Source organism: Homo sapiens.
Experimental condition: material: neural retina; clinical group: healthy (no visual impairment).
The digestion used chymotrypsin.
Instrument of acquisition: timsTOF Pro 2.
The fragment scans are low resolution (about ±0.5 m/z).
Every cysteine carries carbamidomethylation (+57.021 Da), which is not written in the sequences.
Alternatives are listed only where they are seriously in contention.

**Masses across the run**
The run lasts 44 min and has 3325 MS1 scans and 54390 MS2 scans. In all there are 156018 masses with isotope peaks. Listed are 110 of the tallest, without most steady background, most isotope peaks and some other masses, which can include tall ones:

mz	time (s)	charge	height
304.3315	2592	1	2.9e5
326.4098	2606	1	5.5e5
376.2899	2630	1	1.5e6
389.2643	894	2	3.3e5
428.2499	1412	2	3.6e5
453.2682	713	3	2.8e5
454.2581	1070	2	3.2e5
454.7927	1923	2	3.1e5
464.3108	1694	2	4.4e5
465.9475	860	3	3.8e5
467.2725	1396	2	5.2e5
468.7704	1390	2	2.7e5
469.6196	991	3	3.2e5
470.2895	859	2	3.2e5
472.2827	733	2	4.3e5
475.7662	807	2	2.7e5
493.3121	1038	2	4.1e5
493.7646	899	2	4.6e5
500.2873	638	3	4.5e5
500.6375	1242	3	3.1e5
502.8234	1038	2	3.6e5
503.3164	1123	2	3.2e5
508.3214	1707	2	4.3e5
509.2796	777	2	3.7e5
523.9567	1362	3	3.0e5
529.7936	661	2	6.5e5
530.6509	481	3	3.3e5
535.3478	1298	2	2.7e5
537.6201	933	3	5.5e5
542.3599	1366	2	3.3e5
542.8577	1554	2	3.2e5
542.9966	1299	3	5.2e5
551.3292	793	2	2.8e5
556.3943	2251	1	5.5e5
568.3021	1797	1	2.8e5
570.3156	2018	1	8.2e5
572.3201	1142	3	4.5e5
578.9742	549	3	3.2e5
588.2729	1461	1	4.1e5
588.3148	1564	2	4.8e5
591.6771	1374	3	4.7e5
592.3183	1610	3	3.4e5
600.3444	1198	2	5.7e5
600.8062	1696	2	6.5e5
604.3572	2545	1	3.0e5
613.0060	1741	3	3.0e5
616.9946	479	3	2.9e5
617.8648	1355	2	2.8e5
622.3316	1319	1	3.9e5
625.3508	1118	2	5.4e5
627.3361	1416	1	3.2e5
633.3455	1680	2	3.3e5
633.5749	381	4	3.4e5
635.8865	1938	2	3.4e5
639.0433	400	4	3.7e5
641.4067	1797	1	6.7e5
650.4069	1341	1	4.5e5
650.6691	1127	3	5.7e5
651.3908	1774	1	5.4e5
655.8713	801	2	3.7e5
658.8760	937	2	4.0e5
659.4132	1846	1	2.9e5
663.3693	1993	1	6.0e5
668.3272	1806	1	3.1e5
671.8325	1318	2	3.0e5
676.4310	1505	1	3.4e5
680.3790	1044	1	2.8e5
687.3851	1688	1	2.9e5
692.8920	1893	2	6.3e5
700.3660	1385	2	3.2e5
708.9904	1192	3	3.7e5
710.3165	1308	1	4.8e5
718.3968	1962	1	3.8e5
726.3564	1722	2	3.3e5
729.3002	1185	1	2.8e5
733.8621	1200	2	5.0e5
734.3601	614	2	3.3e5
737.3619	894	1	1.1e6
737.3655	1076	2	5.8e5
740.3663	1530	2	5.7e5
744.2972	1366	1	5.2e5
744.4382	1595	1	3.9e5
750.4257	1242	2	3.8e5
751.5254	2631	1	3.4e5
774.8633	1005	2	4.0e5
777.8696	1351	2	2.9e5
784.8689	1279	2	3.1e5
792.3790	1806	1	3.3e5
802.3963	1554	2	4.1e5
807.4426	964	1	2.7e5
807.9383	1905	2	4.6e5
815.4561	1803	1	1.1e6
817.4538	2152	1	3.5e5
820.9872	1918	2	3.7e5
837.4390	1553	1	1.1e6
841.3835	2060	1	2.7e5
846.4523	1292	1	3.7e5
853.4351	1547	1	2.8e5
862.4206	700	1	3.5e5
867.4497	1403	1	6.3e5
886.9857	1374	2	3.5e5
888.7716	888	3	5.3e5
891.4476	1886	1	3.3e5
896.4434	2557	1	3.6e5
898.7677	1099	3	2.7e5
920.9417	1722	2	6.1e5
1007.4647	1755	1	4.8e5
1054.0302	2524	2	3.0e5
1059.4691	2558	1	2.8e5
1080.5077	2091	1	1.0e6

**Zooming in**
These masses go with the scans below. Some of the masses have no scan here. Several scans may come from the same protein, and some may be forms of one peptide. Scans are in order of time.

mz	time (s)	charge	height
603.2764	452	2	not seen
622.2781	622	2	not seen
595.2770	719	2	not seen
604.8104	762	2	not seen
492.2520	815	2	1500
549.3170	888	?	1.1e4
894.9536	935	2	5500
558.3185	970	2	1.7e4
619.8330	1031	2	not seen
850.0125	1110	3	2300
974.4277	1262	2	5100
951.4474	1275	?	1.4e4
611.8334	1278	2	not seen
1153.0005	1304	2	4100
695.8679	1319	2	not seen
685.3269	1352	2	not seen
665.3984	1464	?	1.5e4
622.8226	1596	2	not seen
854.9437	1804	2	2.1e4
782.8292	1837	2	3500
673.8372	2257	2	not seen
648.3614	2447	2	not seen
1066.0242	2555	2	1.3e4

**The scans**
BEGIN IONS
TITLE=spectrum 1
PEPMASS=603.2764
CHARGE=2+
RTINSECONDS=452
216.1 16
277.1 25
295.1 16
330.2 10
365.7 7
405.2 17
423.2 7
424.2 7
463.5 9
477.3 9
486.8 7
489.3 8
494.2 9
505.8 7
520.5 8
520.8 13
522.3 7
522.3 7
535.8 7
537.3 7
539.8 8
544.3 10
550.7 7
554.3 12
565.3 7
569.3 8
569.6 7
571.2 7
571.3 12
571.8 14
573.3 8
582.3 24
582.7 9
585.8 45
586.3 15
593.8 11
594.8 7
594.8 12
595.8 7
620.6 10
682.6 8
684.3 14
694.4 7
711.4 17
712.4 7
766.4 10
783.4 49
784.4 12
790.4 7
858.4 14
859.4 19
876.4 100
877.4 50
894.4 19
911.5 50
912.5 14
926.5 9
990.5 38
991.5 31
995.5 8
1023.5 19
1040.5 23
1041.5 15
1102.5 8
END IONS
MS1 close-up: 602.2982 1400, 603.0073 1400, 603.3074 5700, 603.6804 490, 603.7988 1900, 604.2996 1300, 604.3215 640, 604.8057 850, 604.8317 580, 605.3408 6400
Assignment: NTNPKEVQEM[Oxidation]
Est. probability: 99%
From: Alpha-adducin (ADD1, P35611)
Marked peaks:
b2	216.1
y2-H2O	277.1
y2	295.1
b3	330.2
y3-H2O	405.2
y3	423.2
y8-H2O++	486.8
b9++	520.8
y4	522.3
b5-H2O	537.3
b6	684.3
b7-NH3	766.4
b7	783.4
b7 isotope	784.4
y7-H2O	858.4
y7-NH3	859.4
y7	876.4
y7 isotope	877.4
b8-NH3	894.4
b8	911.5
b8 isotope	912.5
y8	990.5
b9-NH3	1023.5
b9	1040.5
b9 isotope	1041.5

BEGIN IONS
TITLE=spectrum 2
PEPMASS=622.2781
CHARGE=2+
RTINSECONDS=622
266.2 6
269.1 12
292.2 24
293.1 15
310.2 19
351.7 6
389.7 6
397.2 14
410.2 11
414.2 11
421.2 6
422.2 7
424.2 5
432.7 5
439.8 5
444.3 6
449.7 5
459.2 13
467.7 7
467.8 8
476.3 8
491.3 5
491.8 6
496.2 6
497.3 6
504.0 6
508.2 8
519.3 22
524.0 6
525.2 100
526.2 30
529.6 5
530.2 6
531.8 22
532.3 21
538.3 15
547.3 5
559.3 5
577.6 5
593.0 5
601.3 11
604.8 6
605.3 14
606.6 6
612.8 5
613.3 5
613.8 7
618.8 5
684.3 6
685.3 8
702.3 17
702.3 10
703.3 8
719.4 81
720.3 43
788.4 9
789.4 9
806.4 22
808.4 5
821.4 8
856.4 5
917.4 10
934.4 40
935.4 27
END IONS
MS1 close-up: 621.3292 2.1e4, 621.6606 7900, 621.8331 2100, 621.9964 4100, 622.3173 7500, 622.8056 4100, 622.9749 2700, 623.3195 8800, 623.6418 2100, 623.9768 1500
Assignment: MHQQPPSQQY
Est. probability: 99%
From: Protein SSXT (SS18, Q15532)
Marked peaks:
b2	269.1
y2-H2O	292.2
y2	310.2
b3	397.2
y3-NH3	421.2
b8++	467.8
b4-NH3 or y4-NH3	508.2
y4 or b4	525.2
b9++	531.8
b5-NH3 or y5-NH3	605.3
p-H2O++	613.3
b6-NH3 or y6-NH3	702.3
y6	719.4
y6 isotope	720.3
b7-H2O	788.4
b7-NH3	789.4
b7	806.4
b8-NH3	917.4
b8	934.4
b8 isotope	935.4

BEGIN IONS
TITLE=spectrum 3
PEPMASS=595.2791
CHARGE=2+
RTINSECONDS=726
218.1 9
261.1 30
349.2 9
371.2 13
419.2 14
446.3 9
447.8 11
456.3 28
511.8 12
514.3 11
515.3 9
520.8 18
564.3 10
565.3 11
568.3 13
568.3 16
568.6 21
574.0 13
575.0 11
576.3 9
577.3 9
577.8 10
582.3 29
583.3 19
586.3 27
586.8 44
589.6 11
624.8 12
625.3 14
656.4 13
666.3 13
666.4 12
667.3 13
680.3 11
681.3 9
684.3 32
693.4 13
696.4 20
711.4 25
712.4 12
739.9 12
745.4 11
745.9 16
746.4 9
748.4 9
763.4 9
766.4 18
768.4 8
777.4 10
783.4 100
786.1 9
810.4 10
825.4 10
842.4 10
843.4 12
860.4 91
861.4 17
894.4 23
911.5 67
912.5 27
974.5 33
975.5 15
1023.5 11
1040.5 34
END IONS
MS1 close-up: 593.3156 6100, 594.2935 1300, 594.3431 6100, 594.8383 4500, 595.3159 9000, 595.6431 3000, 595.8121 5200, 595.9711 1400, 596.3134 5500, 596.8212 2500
Against scan 1, the neutral mass is about 15.99 Da lighter. Shared peaks include that scan's b6, b7, b8 and b9. Shifted by that mass: scan 1's y7 to 860.4, y8 to 974.5.
Assignment: NTNPKEVQEM
Est. probability: 99%
From: Alpha-adducin (ADD1, P35611)
Marked peaks:
y2-H2O	261.1
p-H2O++	586.3
b6-H2O	666.3
b6	684.3
y6-H2O	745.4
y6	763.4
b7-NH3	766.4
b7	783.4
y7-H2O	842.4
y7-NH3	843.4
y7	860.4
y7 isotope	861.4
b8-NH3	894.4
b8	911.5
b8 isotope	912.5
y8	974.5
y8 isotope	975.5
b9-NH3	1023.5
b9	1040.5

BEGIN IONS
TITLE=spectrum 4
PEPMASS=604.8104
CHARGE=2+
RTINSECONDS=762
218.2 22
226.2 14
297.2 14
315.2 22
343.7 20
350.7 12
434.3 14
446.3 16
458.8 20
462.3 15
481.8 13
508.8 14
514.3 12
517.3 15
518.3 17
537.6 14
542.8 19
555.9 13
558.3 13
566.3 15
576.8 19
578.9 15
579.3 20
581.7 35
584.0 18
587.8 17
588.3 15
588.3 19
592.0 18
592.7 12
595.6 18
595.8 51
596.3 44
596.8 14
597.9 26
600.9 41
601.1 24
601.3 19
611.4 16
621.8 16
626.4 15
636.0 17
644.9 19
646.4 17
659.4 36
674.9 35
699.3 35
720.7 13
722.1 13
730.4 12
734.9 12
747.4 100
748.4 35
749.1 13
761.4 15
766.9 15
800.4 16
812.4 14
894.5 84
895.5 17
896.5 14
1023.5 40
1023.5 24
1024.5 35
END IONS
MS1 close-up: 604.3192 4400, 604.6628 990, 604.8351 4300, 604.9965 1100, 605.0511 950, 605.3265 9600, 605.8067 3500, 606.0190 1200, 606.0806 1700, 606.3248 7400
Assignment: GKEFTEAVEAK
Est. probability: 99%
From: Prohibitin 1 (PHB1, P35232)
Marked peaks:
y2	218.2
b3-H2O	297.2
b3	315.2
a4	434.3
y4	446.3
b4	462.3
y5	517.3
p-H2O++	595.8
y6	646.4
y7-NH3	730.4
y7	747.4
y7 isotope	748.4
y8	894.5
y8 isotope	895.5
y9	1023.5

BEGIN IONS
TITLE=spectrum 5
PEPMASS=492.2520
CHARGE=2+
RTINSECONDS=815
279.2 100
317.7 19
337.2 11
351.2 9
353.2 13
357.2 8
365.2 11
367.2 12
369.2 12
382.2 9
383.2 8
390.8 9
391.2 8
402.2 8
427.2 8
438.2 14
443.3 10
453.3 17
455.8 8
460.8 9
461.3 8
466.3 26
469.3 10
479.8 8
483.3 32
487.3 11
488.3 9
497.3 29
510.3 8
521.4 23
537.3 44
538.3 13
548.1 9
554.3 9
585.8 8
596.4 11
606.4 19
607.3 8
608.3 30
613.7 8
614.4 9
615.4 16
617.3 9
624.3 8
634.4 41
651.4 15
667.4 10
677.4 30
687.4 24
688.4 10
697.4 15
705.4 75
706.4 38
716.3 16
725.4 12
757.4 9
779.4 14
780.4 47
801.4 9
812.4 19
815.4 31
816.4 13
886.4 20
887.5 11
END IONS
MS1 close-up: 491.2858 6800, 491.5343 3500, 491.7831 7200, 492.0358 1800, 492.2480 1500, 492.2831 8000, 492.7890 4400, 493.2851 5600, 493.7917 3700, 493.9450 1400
Assignment: PAVTQHAPY
Est. probability: 99%
From: Thioredoxin-dependent peroxide reductase, mitochondrial (PRDX3, P30048)
Marked peaks:
y2	279.2
b4-H2O	351.2
b4	369.2
p-H2O++	483.3
y4	487.3
b5	497.3
y5	615.4
b6-NH3	617.3
b6	634.4
b7-H2O	687.4
b7	705.4
b7 isotope	706.4
y6	716.3
y7	815.4
y7 isotope	816.4
y8	886.4
y8 isotope	887.5

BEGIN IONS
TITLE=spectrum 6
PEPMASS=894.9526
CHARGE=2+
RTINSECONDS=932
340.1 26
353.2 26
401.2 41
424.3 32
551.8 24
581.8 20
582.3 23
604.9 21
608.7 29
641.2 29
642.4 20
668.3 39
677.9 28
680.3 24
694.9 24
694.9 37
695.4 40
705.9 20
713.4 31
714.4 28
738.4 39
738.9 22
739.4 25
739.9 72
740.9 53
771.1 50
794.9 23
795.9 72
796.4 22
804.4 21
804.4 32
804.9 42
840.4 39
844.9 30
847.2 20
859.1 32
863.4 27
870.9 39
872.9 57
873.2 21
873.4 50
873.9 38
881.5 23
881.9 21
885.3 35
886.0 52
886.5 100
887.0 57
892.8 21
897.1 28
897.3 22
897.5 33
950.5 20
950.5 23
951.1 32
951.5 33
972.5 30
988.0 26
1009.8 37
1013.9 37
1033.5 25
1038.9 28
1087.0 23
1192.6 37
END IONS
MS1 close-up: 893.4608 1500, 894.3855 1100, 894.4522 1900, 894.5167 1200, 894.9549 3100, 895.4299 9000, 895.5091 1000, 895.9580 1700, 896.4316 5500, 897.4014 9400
Assignment: TPDSPTIKPSPAASKEY
Est. probability: 99%
From: Thioredoxin-dependent peroxide reductase, mitochondrial (PRDX3, P30048)
Marked peaks:
b4	401.2
y6	668.3
y13++	694.9
y14++	738.4
y15++	795.9
b8	840.4
p-H2O++	886.0
b12	1192.6

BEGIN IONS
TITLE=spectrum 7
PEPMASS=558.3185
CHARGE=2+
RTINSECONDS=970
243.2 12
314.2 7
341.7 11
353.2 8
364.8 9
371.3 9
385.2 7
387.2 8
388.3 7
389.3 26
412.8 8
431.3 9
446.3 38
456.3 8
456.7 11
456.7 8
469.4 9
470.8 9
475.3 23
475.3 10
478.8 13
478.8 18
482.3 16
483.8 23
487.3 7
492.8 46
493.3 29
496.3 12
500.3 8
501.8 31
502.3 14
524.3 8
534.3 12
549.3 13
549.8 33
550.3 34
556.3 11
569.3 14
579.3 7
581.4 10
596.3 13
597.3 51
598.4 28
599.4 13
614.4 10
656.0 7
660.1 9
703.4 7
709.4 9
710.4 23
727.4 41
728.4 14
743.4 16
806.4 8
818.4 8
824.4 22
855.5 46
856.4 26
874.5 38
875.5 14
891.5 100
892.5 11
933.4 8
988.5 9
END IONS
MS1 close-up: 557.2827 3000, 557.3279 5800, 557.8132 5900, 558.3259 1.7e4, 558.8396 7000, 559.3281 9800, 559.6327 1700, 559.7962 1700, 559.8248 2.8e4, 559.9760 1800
Assignment: KLEQVEKEL
Est. probability: 99%
From: ATP synthase peripheral stalk subunit OSCP, mitochondrial (ATP5PO, P48047)
Marked peaks:
y2-H2O	243.2
b3-H2O	353.2
b3	371.3
y3	389.3
b4-NH3	482.3
b8++	492.8
y4-H2O	500.3
p-H2O++	549.3
b5-NH3	581.4
b6-H2O	709.4
b6-NH3	710.4
b6	727.4
b7	855.5
y7	874.5
y7 isotope	875.5

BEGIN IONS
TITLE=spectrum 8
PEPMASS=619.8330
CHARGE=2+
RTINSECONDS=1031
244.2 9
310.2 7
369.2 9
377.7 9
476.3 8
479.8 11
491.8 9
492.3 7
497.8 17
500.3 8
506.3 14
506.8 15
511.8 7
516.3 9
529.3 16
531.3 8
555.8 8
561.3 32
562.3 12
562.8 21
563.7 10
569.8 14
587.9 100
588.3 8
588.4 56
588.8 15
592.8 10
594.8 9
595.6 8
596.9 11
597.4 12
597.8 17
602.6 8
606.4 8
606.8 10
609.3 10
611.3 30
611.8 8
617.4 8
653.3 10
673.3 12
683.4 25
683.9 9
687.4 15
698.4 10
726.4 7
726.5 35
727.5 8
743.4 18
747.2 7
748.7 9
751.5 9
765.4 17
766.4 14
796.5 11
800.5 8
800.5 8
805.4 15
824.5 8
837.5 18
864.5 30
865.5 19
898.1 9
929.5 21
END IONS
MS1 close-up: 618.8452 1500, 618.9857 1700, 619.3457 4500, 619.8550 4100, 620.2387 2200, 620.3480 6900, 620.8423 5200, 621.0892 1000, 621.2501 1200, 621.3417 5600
Assignment: GGM[Oxidation]IVRIGEKY
Est. probability: 99%
From: ATP synthase peripheral stalk subunit OSCP, mitochondrial (ATP5PO, P48047)
Marked peaks:
b3-H2O	244.2
y2	310.2
y9++	562.8
y5	609.3
b7-NH3	726.5
b7-NH3 isotope	727.5
b7	743.4
y6	765.4
b8	800.5
y7	864.5
y7 isotope	865.5
b9	929.5

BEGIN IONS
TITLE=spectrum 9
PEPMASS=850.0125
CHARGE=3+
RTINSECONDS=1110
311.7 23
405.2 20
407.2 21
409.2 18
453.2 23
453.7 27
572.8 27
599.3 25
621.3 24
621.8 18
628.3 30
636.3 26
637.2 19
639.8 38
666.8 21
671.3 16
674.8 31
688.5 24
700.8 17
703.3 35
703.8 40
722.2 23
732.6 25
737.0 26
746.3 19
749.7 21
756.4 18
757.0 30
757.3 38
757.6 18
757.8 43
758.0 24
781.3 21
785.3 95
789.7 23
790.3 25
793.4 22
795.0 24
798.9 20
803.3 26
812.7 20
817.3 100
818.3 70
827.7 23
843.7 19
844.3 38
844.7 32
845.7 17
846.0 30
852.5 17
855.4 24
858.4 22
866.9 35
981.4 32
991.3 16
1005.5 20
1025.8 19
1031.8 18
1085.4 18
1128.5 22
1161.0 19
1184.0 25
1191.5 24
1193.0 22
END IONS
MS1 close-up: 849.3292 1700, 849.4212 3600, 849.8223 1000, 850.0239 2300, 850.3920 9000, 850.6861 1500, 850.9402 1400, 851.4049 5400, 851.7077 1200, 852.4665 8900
Assignment: SHGGQGPPEGMNQQYYPDGHNDY
Est. probability: 50%
From: Protein SSXT (SS18, Q15532), if the peptide is right
Marked peaks:
y7++	409.2
b7	621.3
y10++	636.3
b14++	703.3
y12++	757.3
y7	817.3
p-H2O+++	844.3
b16++	866.9
b22++	1184.0

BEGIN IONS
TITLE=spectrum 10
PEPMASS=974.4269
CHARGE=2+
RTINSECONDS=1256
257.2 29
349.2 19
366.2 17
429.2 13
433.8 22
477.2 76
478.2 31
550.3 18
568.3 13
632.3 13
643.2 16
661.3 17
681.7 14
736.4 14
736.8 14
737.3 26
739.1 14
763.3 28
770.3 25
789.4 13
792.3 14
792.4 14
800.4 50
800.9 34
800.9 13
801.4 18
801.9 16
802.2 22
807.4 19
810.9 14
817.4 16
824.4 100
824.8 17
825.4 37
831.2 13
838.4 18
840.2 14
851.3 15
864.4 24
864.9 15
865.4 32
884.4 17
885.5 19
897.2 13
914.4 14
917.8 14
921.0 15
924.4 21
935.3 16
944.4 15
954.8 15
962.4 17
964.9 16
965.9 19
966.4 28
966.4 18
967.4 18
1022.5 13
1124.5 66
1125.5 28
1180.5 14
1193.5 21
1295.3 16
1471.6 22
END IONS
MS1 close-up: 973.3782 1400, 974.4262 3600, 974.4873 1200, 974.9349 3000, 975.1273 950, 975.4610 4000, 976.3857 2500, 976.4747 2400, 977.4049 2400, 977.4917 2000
Assignment: GYQQPSYPEQGYDRPY
Est. probability: 99%
From: Protein SSXT (SS18, Q15532)
Marked peaks:
b3	349.2
b4	477.2
b4 isotope	478.2
y4	550.3
b6-H2O	643.2
b6	661.3
y12++	736.4
y6	770.3
y13++	800.4
b7-NH3	807.4
b7	824.4
y14++	864.4
a9	1022.5
y9	1124.5
y9 isotope	1125.5
y12	1471.6

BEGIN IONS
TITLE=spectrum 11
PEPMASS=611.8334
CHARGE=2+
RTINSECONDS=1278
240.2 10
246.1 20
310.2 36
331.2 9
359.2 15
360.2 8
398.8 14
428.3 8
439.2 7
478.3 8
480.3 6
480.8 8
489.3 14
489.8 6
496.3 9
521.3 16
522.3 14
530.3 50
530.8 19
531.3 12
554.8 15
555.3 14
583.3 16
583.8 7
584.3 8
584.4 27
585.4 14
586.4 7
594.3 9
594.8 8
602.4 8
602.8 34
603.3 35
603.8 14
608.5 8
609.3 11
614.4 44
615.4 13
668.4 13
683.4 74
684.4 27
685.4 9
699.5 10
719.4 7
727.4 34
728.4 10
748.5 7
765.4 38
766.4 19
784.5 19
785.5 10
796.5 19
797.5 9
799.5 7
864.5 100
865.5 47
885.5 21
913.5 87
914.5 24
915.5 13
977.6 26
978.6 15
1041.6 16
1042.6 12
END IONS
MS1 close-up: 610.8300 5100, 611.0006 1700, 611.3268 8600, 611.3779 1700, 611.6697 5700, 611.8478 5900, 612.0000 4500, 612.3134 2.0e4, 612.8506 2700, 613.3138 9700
Relative to scan 8, this peptide measures about 16.00 Da lighter. Recurring here: that scan's y2, y5, y6 and y7. Moved by the same mass, divided by the ion's charge: that scan's b7 to 727.4, b8 to 784.5, b9 to 913.5, y9++ to 554.8.
Assignment: GGMIVRIGEKY
Est. probability: 99%
From: ATP synthase peripheral stalk subunit OSCP, mitochondrial (ATP5PO, P48047)
Marked peaks:
b3	246.1
y2	310.2
a4	331.2
b4	359.2
y3	439.2
y4-H2O	478.3
y8-H2O++	480.3
y8++	489.3
y4	496.3
y9++	554.8
y10++	583.3
p-H2O++	602.8
y5	609.3
b6	614.4
b6 isotope	615.4
a7	699.5
b7	727.4
b7 isotope	728.4
y6-NH3	748.5
y6	765.4
b8	784.5
b8 isotope	785.5
y7	864.5
y7 isotope	865.5
a9	885.5
b9	913.5
b9 isotope	914.5
y8	977.6
y8 isotope	978.6
b10	1041.6
b10 isotope	1042.6

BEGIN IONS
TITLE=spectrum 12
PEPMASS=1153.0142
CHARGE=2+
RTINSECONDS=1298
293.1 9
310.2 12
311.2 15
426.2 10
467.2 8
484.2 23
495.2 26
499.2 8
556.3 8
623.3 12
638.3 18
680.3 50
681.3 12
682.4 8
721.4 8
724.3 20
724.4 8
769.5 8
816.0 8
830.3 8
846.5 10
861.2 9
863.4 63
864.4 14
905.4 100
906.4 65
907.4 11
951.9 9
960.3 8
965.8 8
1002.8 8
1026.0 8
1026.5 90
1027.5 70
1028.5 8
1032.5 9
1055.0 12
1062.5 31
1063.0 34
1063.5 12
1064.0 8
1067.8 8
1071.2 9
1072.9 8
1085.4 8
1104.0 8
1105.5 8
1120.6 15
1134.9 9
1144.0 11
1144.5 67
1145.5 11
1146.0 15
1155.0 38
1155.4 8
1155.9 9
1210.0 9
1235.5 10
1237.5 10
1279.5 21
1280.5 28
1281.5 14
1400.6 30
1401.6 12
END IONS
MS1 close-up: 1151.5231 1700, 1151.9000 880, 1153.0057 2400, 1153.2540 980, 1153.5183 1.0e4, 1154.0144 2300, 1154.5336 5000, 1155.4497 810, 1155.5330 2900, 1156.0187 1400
Assignment: GPSQGGPGPQYPNYPQGQGQQY
Est. probability: 90%
From: Protein SSXT (SS18, Q15532)
Marked peaks:
y2-NH3	293.1
y2	310.2
b6-NH3	467.2
b6	484.2
y4	495.2
y5	623.3
b8	638.3
y6	680.3
y6 isotope	681.3
b10-NH3	846.5
b10	863.4
b10 isotope	864.4
y8	905.4
y8 isotope	906.4
b11	1026.5
b11 isotope	1027.5
b12-H2O	1105.5
p-H2O++	1144.5
b13	1237.5
y11	1279.5
b14	1400.6
b14 isotope	1401.6

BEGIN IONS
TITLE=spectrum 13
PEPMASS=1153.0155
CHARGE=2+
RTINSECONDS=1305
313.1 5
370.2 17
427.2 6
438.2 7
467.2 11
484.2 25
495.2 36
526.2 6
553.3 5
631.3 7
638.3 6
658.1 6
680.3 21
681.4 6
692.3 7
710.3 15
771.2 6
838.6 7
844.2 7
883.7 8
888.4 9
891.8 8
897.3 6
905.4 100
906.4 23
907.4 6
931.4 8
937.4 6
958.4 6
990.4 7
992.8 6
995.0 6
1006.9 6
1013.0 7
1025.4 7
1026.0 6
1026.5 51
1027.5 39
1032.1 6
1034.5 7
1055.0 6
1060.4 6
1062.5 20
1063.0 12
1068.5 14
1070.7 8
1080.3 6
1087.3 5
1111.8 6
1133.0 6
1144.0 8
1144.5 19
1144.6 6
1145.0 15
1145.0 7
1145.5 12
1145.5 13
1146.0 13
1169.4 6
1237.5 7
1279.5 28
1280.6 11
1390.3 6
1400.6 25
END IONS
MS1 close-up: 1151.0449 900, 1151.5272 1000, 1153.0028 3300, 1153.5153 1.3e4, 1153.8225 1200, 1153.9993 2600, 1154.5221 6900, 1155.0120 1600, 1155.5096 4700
The same precursor as scan 12 and at about the same time. Recurring here: scan 12's b8, b11, b13, b14, y4, y6, y8 and y11.
Assignment: GPSQGGPGPQYPNYPQGQGQQY
Est. probability: 90%
From: Protein SSXT (SS18, Q15532)
Marked peaks:
b4	370.2
b5	427.2
y3	438.2
b6-NH3	467.2
b6	484.2
y4	495.2
a7	553.3
b8	638.3
y6	680.3
y6 isotope	681.4
y8-NH3	888.4
y8	905.4
y8 isotope	906.4
b11	1026.5
b11 isotope	1027.5
y9	1068.5
p-H2O++	1144.0
p-NH3++	1145.0
b13	1237.5
y11	1279.5
y11 isotope	1280.6
b14	1400.6

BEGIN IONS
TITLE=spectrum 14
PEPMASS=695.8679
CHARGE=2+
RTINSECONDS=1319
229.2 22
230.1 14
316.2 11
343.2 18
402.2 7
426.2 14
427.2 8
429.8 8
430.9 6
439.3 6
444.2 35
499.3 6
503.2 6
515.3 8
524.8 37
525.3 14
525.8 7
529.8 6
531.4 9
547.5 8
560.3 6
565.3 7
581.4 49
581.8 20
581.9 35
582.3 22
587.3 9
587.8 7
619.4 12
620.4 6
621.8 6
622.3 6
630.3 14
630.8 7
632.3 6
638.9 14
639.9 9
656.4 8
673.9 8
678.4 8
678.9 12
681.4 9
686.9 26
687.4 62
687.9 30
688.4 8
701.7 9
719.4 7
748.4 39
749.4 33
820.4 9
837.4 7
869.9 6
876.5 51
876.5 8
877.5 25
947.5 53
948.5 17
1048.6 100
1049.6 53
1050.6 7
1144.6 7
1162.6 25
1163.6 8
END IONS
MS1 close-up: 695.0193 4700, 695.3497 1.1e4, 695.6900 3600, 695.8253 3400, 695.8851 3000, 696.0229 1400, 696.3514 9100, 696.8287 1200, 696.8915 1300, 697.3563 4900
Assignment: NDITAKERFSPL
Est. probability: 99%
From: ATP synthase peripheral stalk subunit OSCP, mitochondrial (ATP5PO, P48047)
Marked peaks:
y2	229.2
b2	230.1
y3	316.2
b3	343.2
b4-H2O	426.2
y7-H2O++	429.8
b4	444.2
b5	515.3
y9++	524.8
y10++	581.4
y5	619.4
y5 isotope	620.4
y11++	638.9
p-H2O++	686.9
y6	748.4
y7	876.5
y8	947.5
y8 isotope	948.5
y9	1048.6
y9 isotope	1049.6
b10	1162.6
b10 isotope	1163.6

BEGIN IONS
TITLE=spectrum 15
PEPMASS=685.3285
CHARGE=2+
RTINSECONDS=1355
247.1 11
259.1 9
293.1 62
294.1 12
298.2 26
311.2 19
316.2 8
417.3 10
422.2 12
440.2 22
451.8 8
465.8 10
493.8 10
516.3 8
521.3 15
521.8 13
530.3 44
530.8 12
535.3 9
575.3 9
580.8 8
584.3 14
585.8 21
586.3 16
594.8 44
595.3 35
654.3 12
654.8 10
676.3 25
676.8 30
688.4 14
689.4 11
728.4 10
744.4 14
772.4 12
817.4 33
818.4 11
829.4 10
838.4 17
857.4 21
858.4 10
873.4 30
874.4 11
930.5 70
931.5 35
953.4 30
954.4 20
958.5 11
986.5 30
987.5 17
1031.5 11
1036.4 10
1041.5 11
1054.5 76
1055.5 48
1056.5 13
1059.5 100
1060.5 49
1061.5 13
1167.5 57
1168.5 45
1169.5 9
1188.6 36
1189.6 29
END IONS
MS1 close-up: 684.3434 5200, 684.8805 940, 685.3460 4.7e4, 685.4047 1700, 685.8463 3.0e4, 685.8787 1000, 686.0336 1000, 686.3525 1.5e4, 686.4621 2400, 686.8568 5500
Assignment: TTLTDRELEEY
Est. probability: 99%
From: Alpha-adducin (ADD1, P35611)
Marked peaks:
y2-H2O	293.1
b3-H2O	298.2
y2	311.2
b3	316.2
b4	417.3
y3-H2O	422.2
y3	440.2
b8++	465.8
b9++	530.3
y4-H2O	535.3
y9++	584.3
b10++	594.8
p-H2O++	676.3
b6	688.4
b7	817.4
b7 isotope	818.4
y6	838.4
b8	930.5
b8 isotope	931.5
y7	953.4
y7 isotope	954.4
a9	1031.5
y8-H2O	1036.4
b9-H2O	1041.5
y8	1054.5
y8 isotope	1055.5
b9	1059.5
b9 isotope	1060.5
y9	1167.5
y9 isotope	1168.5
b10	1188.6
b10 isotope	1189.6

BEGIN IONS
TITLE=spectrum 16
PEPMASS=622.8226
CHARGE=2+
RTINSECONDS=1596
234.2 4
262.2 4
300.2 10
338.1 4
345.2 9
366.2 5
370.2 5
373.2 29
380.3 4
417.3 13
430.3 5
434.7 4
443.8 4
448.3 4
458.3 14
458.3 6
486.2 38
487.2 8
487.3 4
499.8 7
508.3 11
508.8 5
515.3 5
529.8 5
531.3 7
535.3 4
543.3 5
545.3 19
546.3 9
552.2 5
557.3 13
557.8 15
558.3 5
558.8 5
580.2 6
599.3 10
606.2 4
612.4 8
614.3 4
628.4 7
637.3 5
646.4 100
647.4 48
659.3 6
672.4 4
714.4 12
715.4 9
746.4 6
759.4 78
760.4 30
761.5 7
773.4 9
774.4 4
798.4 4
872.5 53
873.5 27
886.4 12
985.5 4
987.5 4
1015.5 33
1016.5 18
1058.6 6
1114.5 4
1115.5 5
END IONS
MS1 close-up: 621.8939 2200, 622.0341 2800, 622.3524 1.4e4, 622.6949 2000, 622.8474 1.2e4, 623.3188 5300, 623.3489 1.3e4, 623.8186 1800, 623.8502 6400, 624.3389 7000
Assignment: DAGELITQREL
Est. probability: 90%
From: Prohibitin 1 (PHB1, P35232)
Marked peaks:
a4	345.2
b4	373.2
y6++	380.3
y3	417.3
a5	458.3
b5	486.2
b5 isotope	487.2
y9++	529.8
y4	545.3
y4 isotope	546.3
b10++	557.3
b6	599.3
y5-H2O	628.4
y5	646.4
y5 isotope	647.4
a7	672.4
y6	759.4
y6 isotope	760.4
y7	872.5
y7 isotope	873.5
y9	1058.6

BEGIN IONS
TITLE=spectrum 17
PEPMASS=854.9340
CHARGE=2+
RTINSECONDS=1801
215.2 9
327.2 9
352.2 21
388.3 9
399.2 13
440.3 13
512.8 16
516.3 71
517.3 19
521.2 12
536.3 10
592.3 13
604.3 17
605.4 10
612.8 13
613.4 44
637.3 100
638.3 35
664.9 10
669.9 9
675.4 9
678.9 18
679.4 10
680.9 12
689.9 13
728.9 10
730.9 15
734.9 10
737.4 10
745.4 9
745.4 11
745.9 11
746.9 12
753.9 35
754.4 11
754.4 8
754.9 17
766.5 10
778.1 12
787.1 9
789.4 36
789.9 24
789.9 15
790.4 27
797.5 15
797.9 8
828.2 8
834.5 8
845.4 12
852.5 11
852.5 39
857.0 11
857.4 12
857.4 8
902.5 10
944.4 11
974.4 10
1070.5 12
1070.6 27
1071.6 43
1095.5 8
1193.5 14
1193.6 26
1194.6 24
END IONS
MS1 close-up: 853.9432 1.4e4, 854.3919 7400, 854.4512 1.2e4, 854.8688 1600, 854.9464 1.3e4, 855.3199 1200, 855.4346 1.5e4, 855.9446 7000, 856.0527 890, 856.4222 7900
Assignment: KPTLPDLSPDEPSEAL
Est. probability: 90%
From: Alpha-adducin (ADD1, P35611)
Marked peaks:
b3	327.2
b4	440.3
y5	516.3
y5 isotope	517.3
b14++	753.9
b15++	789.4
b8-H2O	834.5
b8	852.5
y8	857.4
y9	944.4
b11	1193.6
b11 isotope	1194.6

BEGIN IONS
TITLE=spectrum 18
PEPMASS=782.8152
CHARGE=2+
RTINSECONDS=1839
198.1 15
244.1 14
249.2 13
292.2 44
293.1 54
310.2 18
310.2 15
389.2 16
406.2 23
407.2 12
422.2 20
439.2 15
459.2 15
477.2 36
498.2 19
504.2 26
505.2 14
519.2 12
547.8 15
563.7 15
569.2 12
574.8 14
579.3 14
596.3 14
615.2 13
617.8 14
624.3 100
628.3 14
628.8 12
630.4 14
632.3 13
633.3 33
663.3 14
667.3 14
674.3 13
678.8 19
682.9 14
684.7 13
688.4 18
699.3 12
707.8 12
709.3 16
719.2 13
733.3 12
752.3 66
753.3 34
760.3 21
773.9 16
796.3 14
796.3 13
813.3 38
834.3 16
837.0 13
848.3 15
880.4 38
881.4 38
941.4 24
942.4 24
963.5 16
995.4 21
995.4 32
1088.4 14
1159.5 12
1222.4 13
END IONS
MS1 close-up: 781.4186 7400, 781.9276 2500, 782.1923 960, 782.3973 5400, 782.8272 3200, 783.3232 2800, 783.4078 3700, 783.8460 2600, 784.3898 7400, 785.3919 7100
Assignment: FEEAFQQDMEQY
Est. probability: 99%
From: Dysbindin (DTNBP1, Q96EV8)
Marked peaks:
a2	249.2
y2-H2O	292.2
y2-NH3	293.1
y2	310.2
b3	406.2
y3-NH3	422.2
y3	439.2
b4-H2O	459.2
b4	477.2
a5	596.3
b5	624.3
y5-H2O	667.3
b6	752.3
b6 isotope	753.3
p-H2O++	773.9
y6-NH3	796.3
y6	813.3
b7	880.4
y7	941.4
b8	995.4
y8	1088.4
y9	1159.5

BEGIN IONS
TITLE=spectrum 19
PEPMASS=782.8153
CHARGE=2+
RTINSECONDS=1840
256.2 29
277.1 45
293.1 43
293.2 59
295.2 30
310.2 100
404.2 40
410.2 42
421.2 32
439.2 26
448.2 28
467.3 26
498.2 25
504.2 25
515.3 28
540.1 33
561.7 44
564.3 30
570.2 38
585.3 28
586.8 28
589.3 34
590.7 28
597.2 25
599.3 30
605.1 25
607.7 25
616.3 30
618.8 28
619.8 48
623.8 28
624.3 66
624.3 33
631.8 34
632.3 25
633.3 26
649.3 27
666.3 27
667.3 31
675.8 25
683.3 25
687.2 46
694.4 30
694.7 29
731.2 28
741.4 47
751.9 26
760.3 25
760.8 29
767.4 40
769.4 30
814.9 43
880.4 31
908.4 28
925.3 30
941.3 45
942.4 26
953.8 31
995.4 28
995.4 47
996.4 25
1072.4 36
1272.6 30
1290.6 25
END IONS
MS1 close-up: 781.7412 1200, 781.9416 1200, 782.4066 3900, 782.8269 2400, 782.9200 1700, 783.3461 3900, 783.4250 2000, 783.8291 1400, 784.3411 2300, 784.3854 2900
The same precursor as scan 18 and at about the same time. Shared peaks include that scan's b5, b7, b8, y2, y3 and y7.
Assignment: FEEAFQQDMEQY
Est. probability: 99%
From: Dysbindin (DTNBP1, Q96EV8)
Marked peaks:
b2	277.1
y2	310.2
y3	439.2
y4	570.2
b5	624.3
b7	880.4
y7	941.3
y7 isotope	942.4
b8	995.4
b8 isotope	996.4

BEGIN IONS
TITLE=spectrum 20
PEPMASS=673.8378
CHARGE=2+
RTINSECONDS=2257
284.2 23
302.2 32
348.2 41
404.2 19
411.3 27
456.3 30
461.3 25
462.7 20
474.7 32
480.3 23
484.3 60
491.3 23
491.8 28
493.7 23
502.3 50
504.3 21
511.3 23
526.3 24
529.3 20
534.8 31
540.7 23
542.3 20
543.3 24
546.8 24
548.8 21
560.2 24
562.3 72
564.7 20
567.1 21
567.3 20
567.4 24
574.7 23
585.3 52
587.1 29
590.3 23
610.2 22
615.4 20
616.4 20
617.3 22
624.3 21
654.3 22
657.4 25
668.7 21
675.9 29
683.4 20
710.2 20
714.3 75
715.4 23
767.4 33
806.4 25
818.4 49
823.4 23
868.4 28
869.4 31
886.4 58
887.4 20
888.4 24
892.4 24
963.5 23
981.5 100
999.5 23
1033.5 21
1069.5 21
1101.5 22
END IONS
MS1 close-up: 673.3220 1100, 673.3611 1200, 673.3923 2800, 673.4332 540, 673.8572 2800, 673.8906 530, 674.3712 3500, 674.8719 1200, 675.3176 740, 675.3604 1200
Assignment: SASPLEEATLSEL
Est. probability: 99%
From: ATP synthase peripheral stalk subunit OSCP, mitochondrial (ATP5PO, P48047)
Marked peaks:
y3	348.2
b5	456.3
y4	461.3
y5	562.3
b6-H2O	567.4
b6	585.3
y6-H2O	615.4
b7	714.3
b7 isotope	715.4
b8-H2O	767.4
b9-H2O	868.4
b9	886.4
b9 isotope	887.4
b10-H2O	981.5
b10	999.5
y10	1101.5

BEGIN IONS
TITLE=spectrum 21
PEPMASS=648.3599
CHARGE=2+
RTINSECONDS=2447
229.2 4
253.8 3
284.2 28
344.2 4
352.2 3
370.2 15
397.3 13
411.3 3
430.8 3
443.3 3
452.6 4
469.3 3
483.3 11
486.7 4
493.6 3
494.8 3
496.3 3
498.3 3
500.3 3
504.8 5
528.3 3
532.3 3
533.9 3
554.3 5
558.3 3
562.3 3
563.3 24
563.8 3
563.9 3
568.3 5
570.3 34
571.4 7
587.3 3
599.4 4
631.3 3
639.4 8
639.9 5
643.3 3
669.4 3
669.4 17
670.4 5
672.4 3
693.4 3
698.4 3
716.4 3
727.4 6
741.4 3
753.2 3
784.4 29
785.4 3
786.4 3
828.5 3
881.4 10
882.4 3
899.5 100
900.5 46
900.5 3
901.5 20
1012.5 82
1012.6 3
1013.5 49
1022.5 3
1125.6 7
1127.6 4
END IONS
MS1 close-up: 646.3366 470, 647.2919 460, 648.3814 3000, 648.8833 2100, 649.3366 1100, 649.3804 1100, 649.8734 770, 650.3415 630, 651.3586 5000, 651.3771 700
Assignment: GLILDDVSLTHL
Est. probability: 99%
From: Prohibitin 1 (PHB1, P35232)
Marked peaks:
b3	284.2
y3-H2O	352.2
y3	370.2
b4	397.3
y4	483.3
y10++	563.3
y5	570.3
y5 isotope	571.4
a6	599.4
p-H2O++	639.4
y6	669.4
y6 isotope	670.4
a7	698.4
y7	784.4
y8-H2O	881.4
y8-H2O isotope	882.4
y8	899.5
y8 isotope	900.5
y9	1012.5
y10	1125.6

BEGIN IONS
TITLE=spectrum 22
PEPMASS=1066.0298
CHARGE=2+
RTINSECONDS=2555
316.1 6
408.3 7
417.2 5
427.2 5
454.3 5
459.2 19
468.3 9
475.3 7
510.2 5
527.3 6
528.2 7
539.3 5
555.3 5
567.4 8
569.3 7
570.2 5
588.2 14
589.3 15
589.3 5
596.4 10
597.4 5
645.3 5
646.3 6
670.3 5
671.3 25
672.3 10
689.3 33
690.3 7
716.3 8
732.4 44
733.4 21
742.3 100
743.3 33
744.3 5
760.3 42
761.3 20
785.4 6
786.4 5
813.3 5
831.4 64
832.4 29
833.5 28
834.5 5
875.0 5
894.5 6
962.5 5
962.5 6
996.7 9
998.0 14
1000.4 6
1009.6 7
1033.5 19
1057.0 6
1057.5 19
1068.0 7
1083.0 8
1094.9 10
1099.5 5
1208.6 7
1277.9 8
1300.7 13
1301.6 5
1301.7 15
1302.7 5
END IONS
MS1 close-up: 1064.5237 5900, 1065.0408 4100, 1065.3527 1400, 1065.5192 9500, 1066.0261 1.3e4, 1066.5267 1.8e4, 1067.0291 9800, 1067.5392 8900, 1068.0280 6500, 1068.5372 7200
Assignment: [Acetyl]-TEWETAAPAVAETPDIKLF
Est. probability: 99%
From: Small ribosomal subunit protein uS7 (RPS5, P46782)
Marked peaks:
b3	459.2
b4	588.2
b5-H2O	671.3
b5-H2O isotope	672.3
b5	689.3
b5 isotope	690.3
y6	732.4
y6 isotope	733.4
b6-H2O	742.3
b6-H2O isotope	743.3
b6	760.3
b6 isotope	761.3
b7-H2O	813.3
b7	831.4
b7 isotope	832.4
y7	833.5
y7 isotope	834.5
y8	962.5
y9	1033.5
p-H2O++	1057.0
y12	1300.7
y12 isotope	1301.6

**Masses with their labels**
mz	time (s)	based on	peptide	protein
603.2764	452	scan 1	NTNPKEVQEM[Oxidation]	ADD1
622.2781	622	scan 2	MHQQPPSQQY	SS18
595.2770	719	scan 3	NTNPKEVQEM	ADD1
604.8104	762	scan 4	GKEFTEAVEAK	PHB1
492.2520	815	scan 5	PAVTQHAPY	PRDX3
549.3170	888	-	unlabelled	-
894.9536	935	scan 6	TPDSPTIKPSPAASKEY	PRDX3
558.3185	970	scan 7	KLEQVEKEL	ATP5PO
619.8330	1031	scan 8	GGM[Oxidation]IVRIGEKY	ATP5PO
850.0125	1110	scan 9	SHGGQGPPEGMNQQYYPDGHNDY (uncertain)	SS18, if the peptide is right
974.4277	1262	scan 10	GYQQPSYPEQGYDRPY	SS18
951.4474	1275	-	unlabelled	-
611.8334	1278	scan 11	GGMIVRIGEKY	ATP5PO
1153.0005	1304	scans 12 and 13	GPSQGGPGPQYPNYPQGQGQQY	SS18
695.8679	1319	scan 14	NDITAKERFSPL	ATP5PO
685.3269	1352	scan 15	TTLTDRELEEY	ADD1
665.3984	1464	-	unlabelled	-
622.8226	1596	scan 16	DAGELITQREL	PHB1
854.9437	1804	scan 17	KPTLPDLSPDEPSEAL	ADD1
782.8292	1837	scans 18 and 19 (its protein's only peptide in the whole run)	FEEAFQQDMEQY	DTNBP1 (rests on one peptide)
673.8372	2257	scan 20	SASPLEEATLSEL	ATP5PO
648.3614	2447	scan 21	GLILDDVSLTHL	PHB1
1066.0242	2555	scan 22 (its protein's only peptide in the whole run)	[Acetyl]-TEWETAAPAVAETPDIKLF	RPS5 (rests on one peptide)

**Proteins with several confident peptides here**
- Scans 1, 3, 15 and 17: 3 peptides of Alpha-adducin (ADD1, P35611). These scans cover residues 493-502, 565-575 and 638-653 of its 737 residues.
- Scans 2, 10, 12 and 13: 3 peptides of Protein SSXT (SS18, Q15532). These scans cover residues 206-215, 299-314 and 366-387 of its 418 residues. Scan 9 may belong here too.
- Scans 4, 16 and 21: 3 peptides of Prohibitin 1 (PHB1, P35232). These scans cover residues 135-145, 162-173 and 176-186 of its 272 residues.
- Scans 5 and 6: 2 peptides of Thioredoxin-dependent peroxide reductase, mitochondrial (PRDX3, P30048). These scans cover residues 63-71 and 234-250 of its 256 residues.
- Scans 7, 8, 11, 14 and 20: 4 peptides of ATP synthase peripheral stalk subunit OSCP, mitochondrial (ATP5PO, P48047). These scans cover residues 54-62, 93-104, 145-157 and 183-193 of its 213 residues.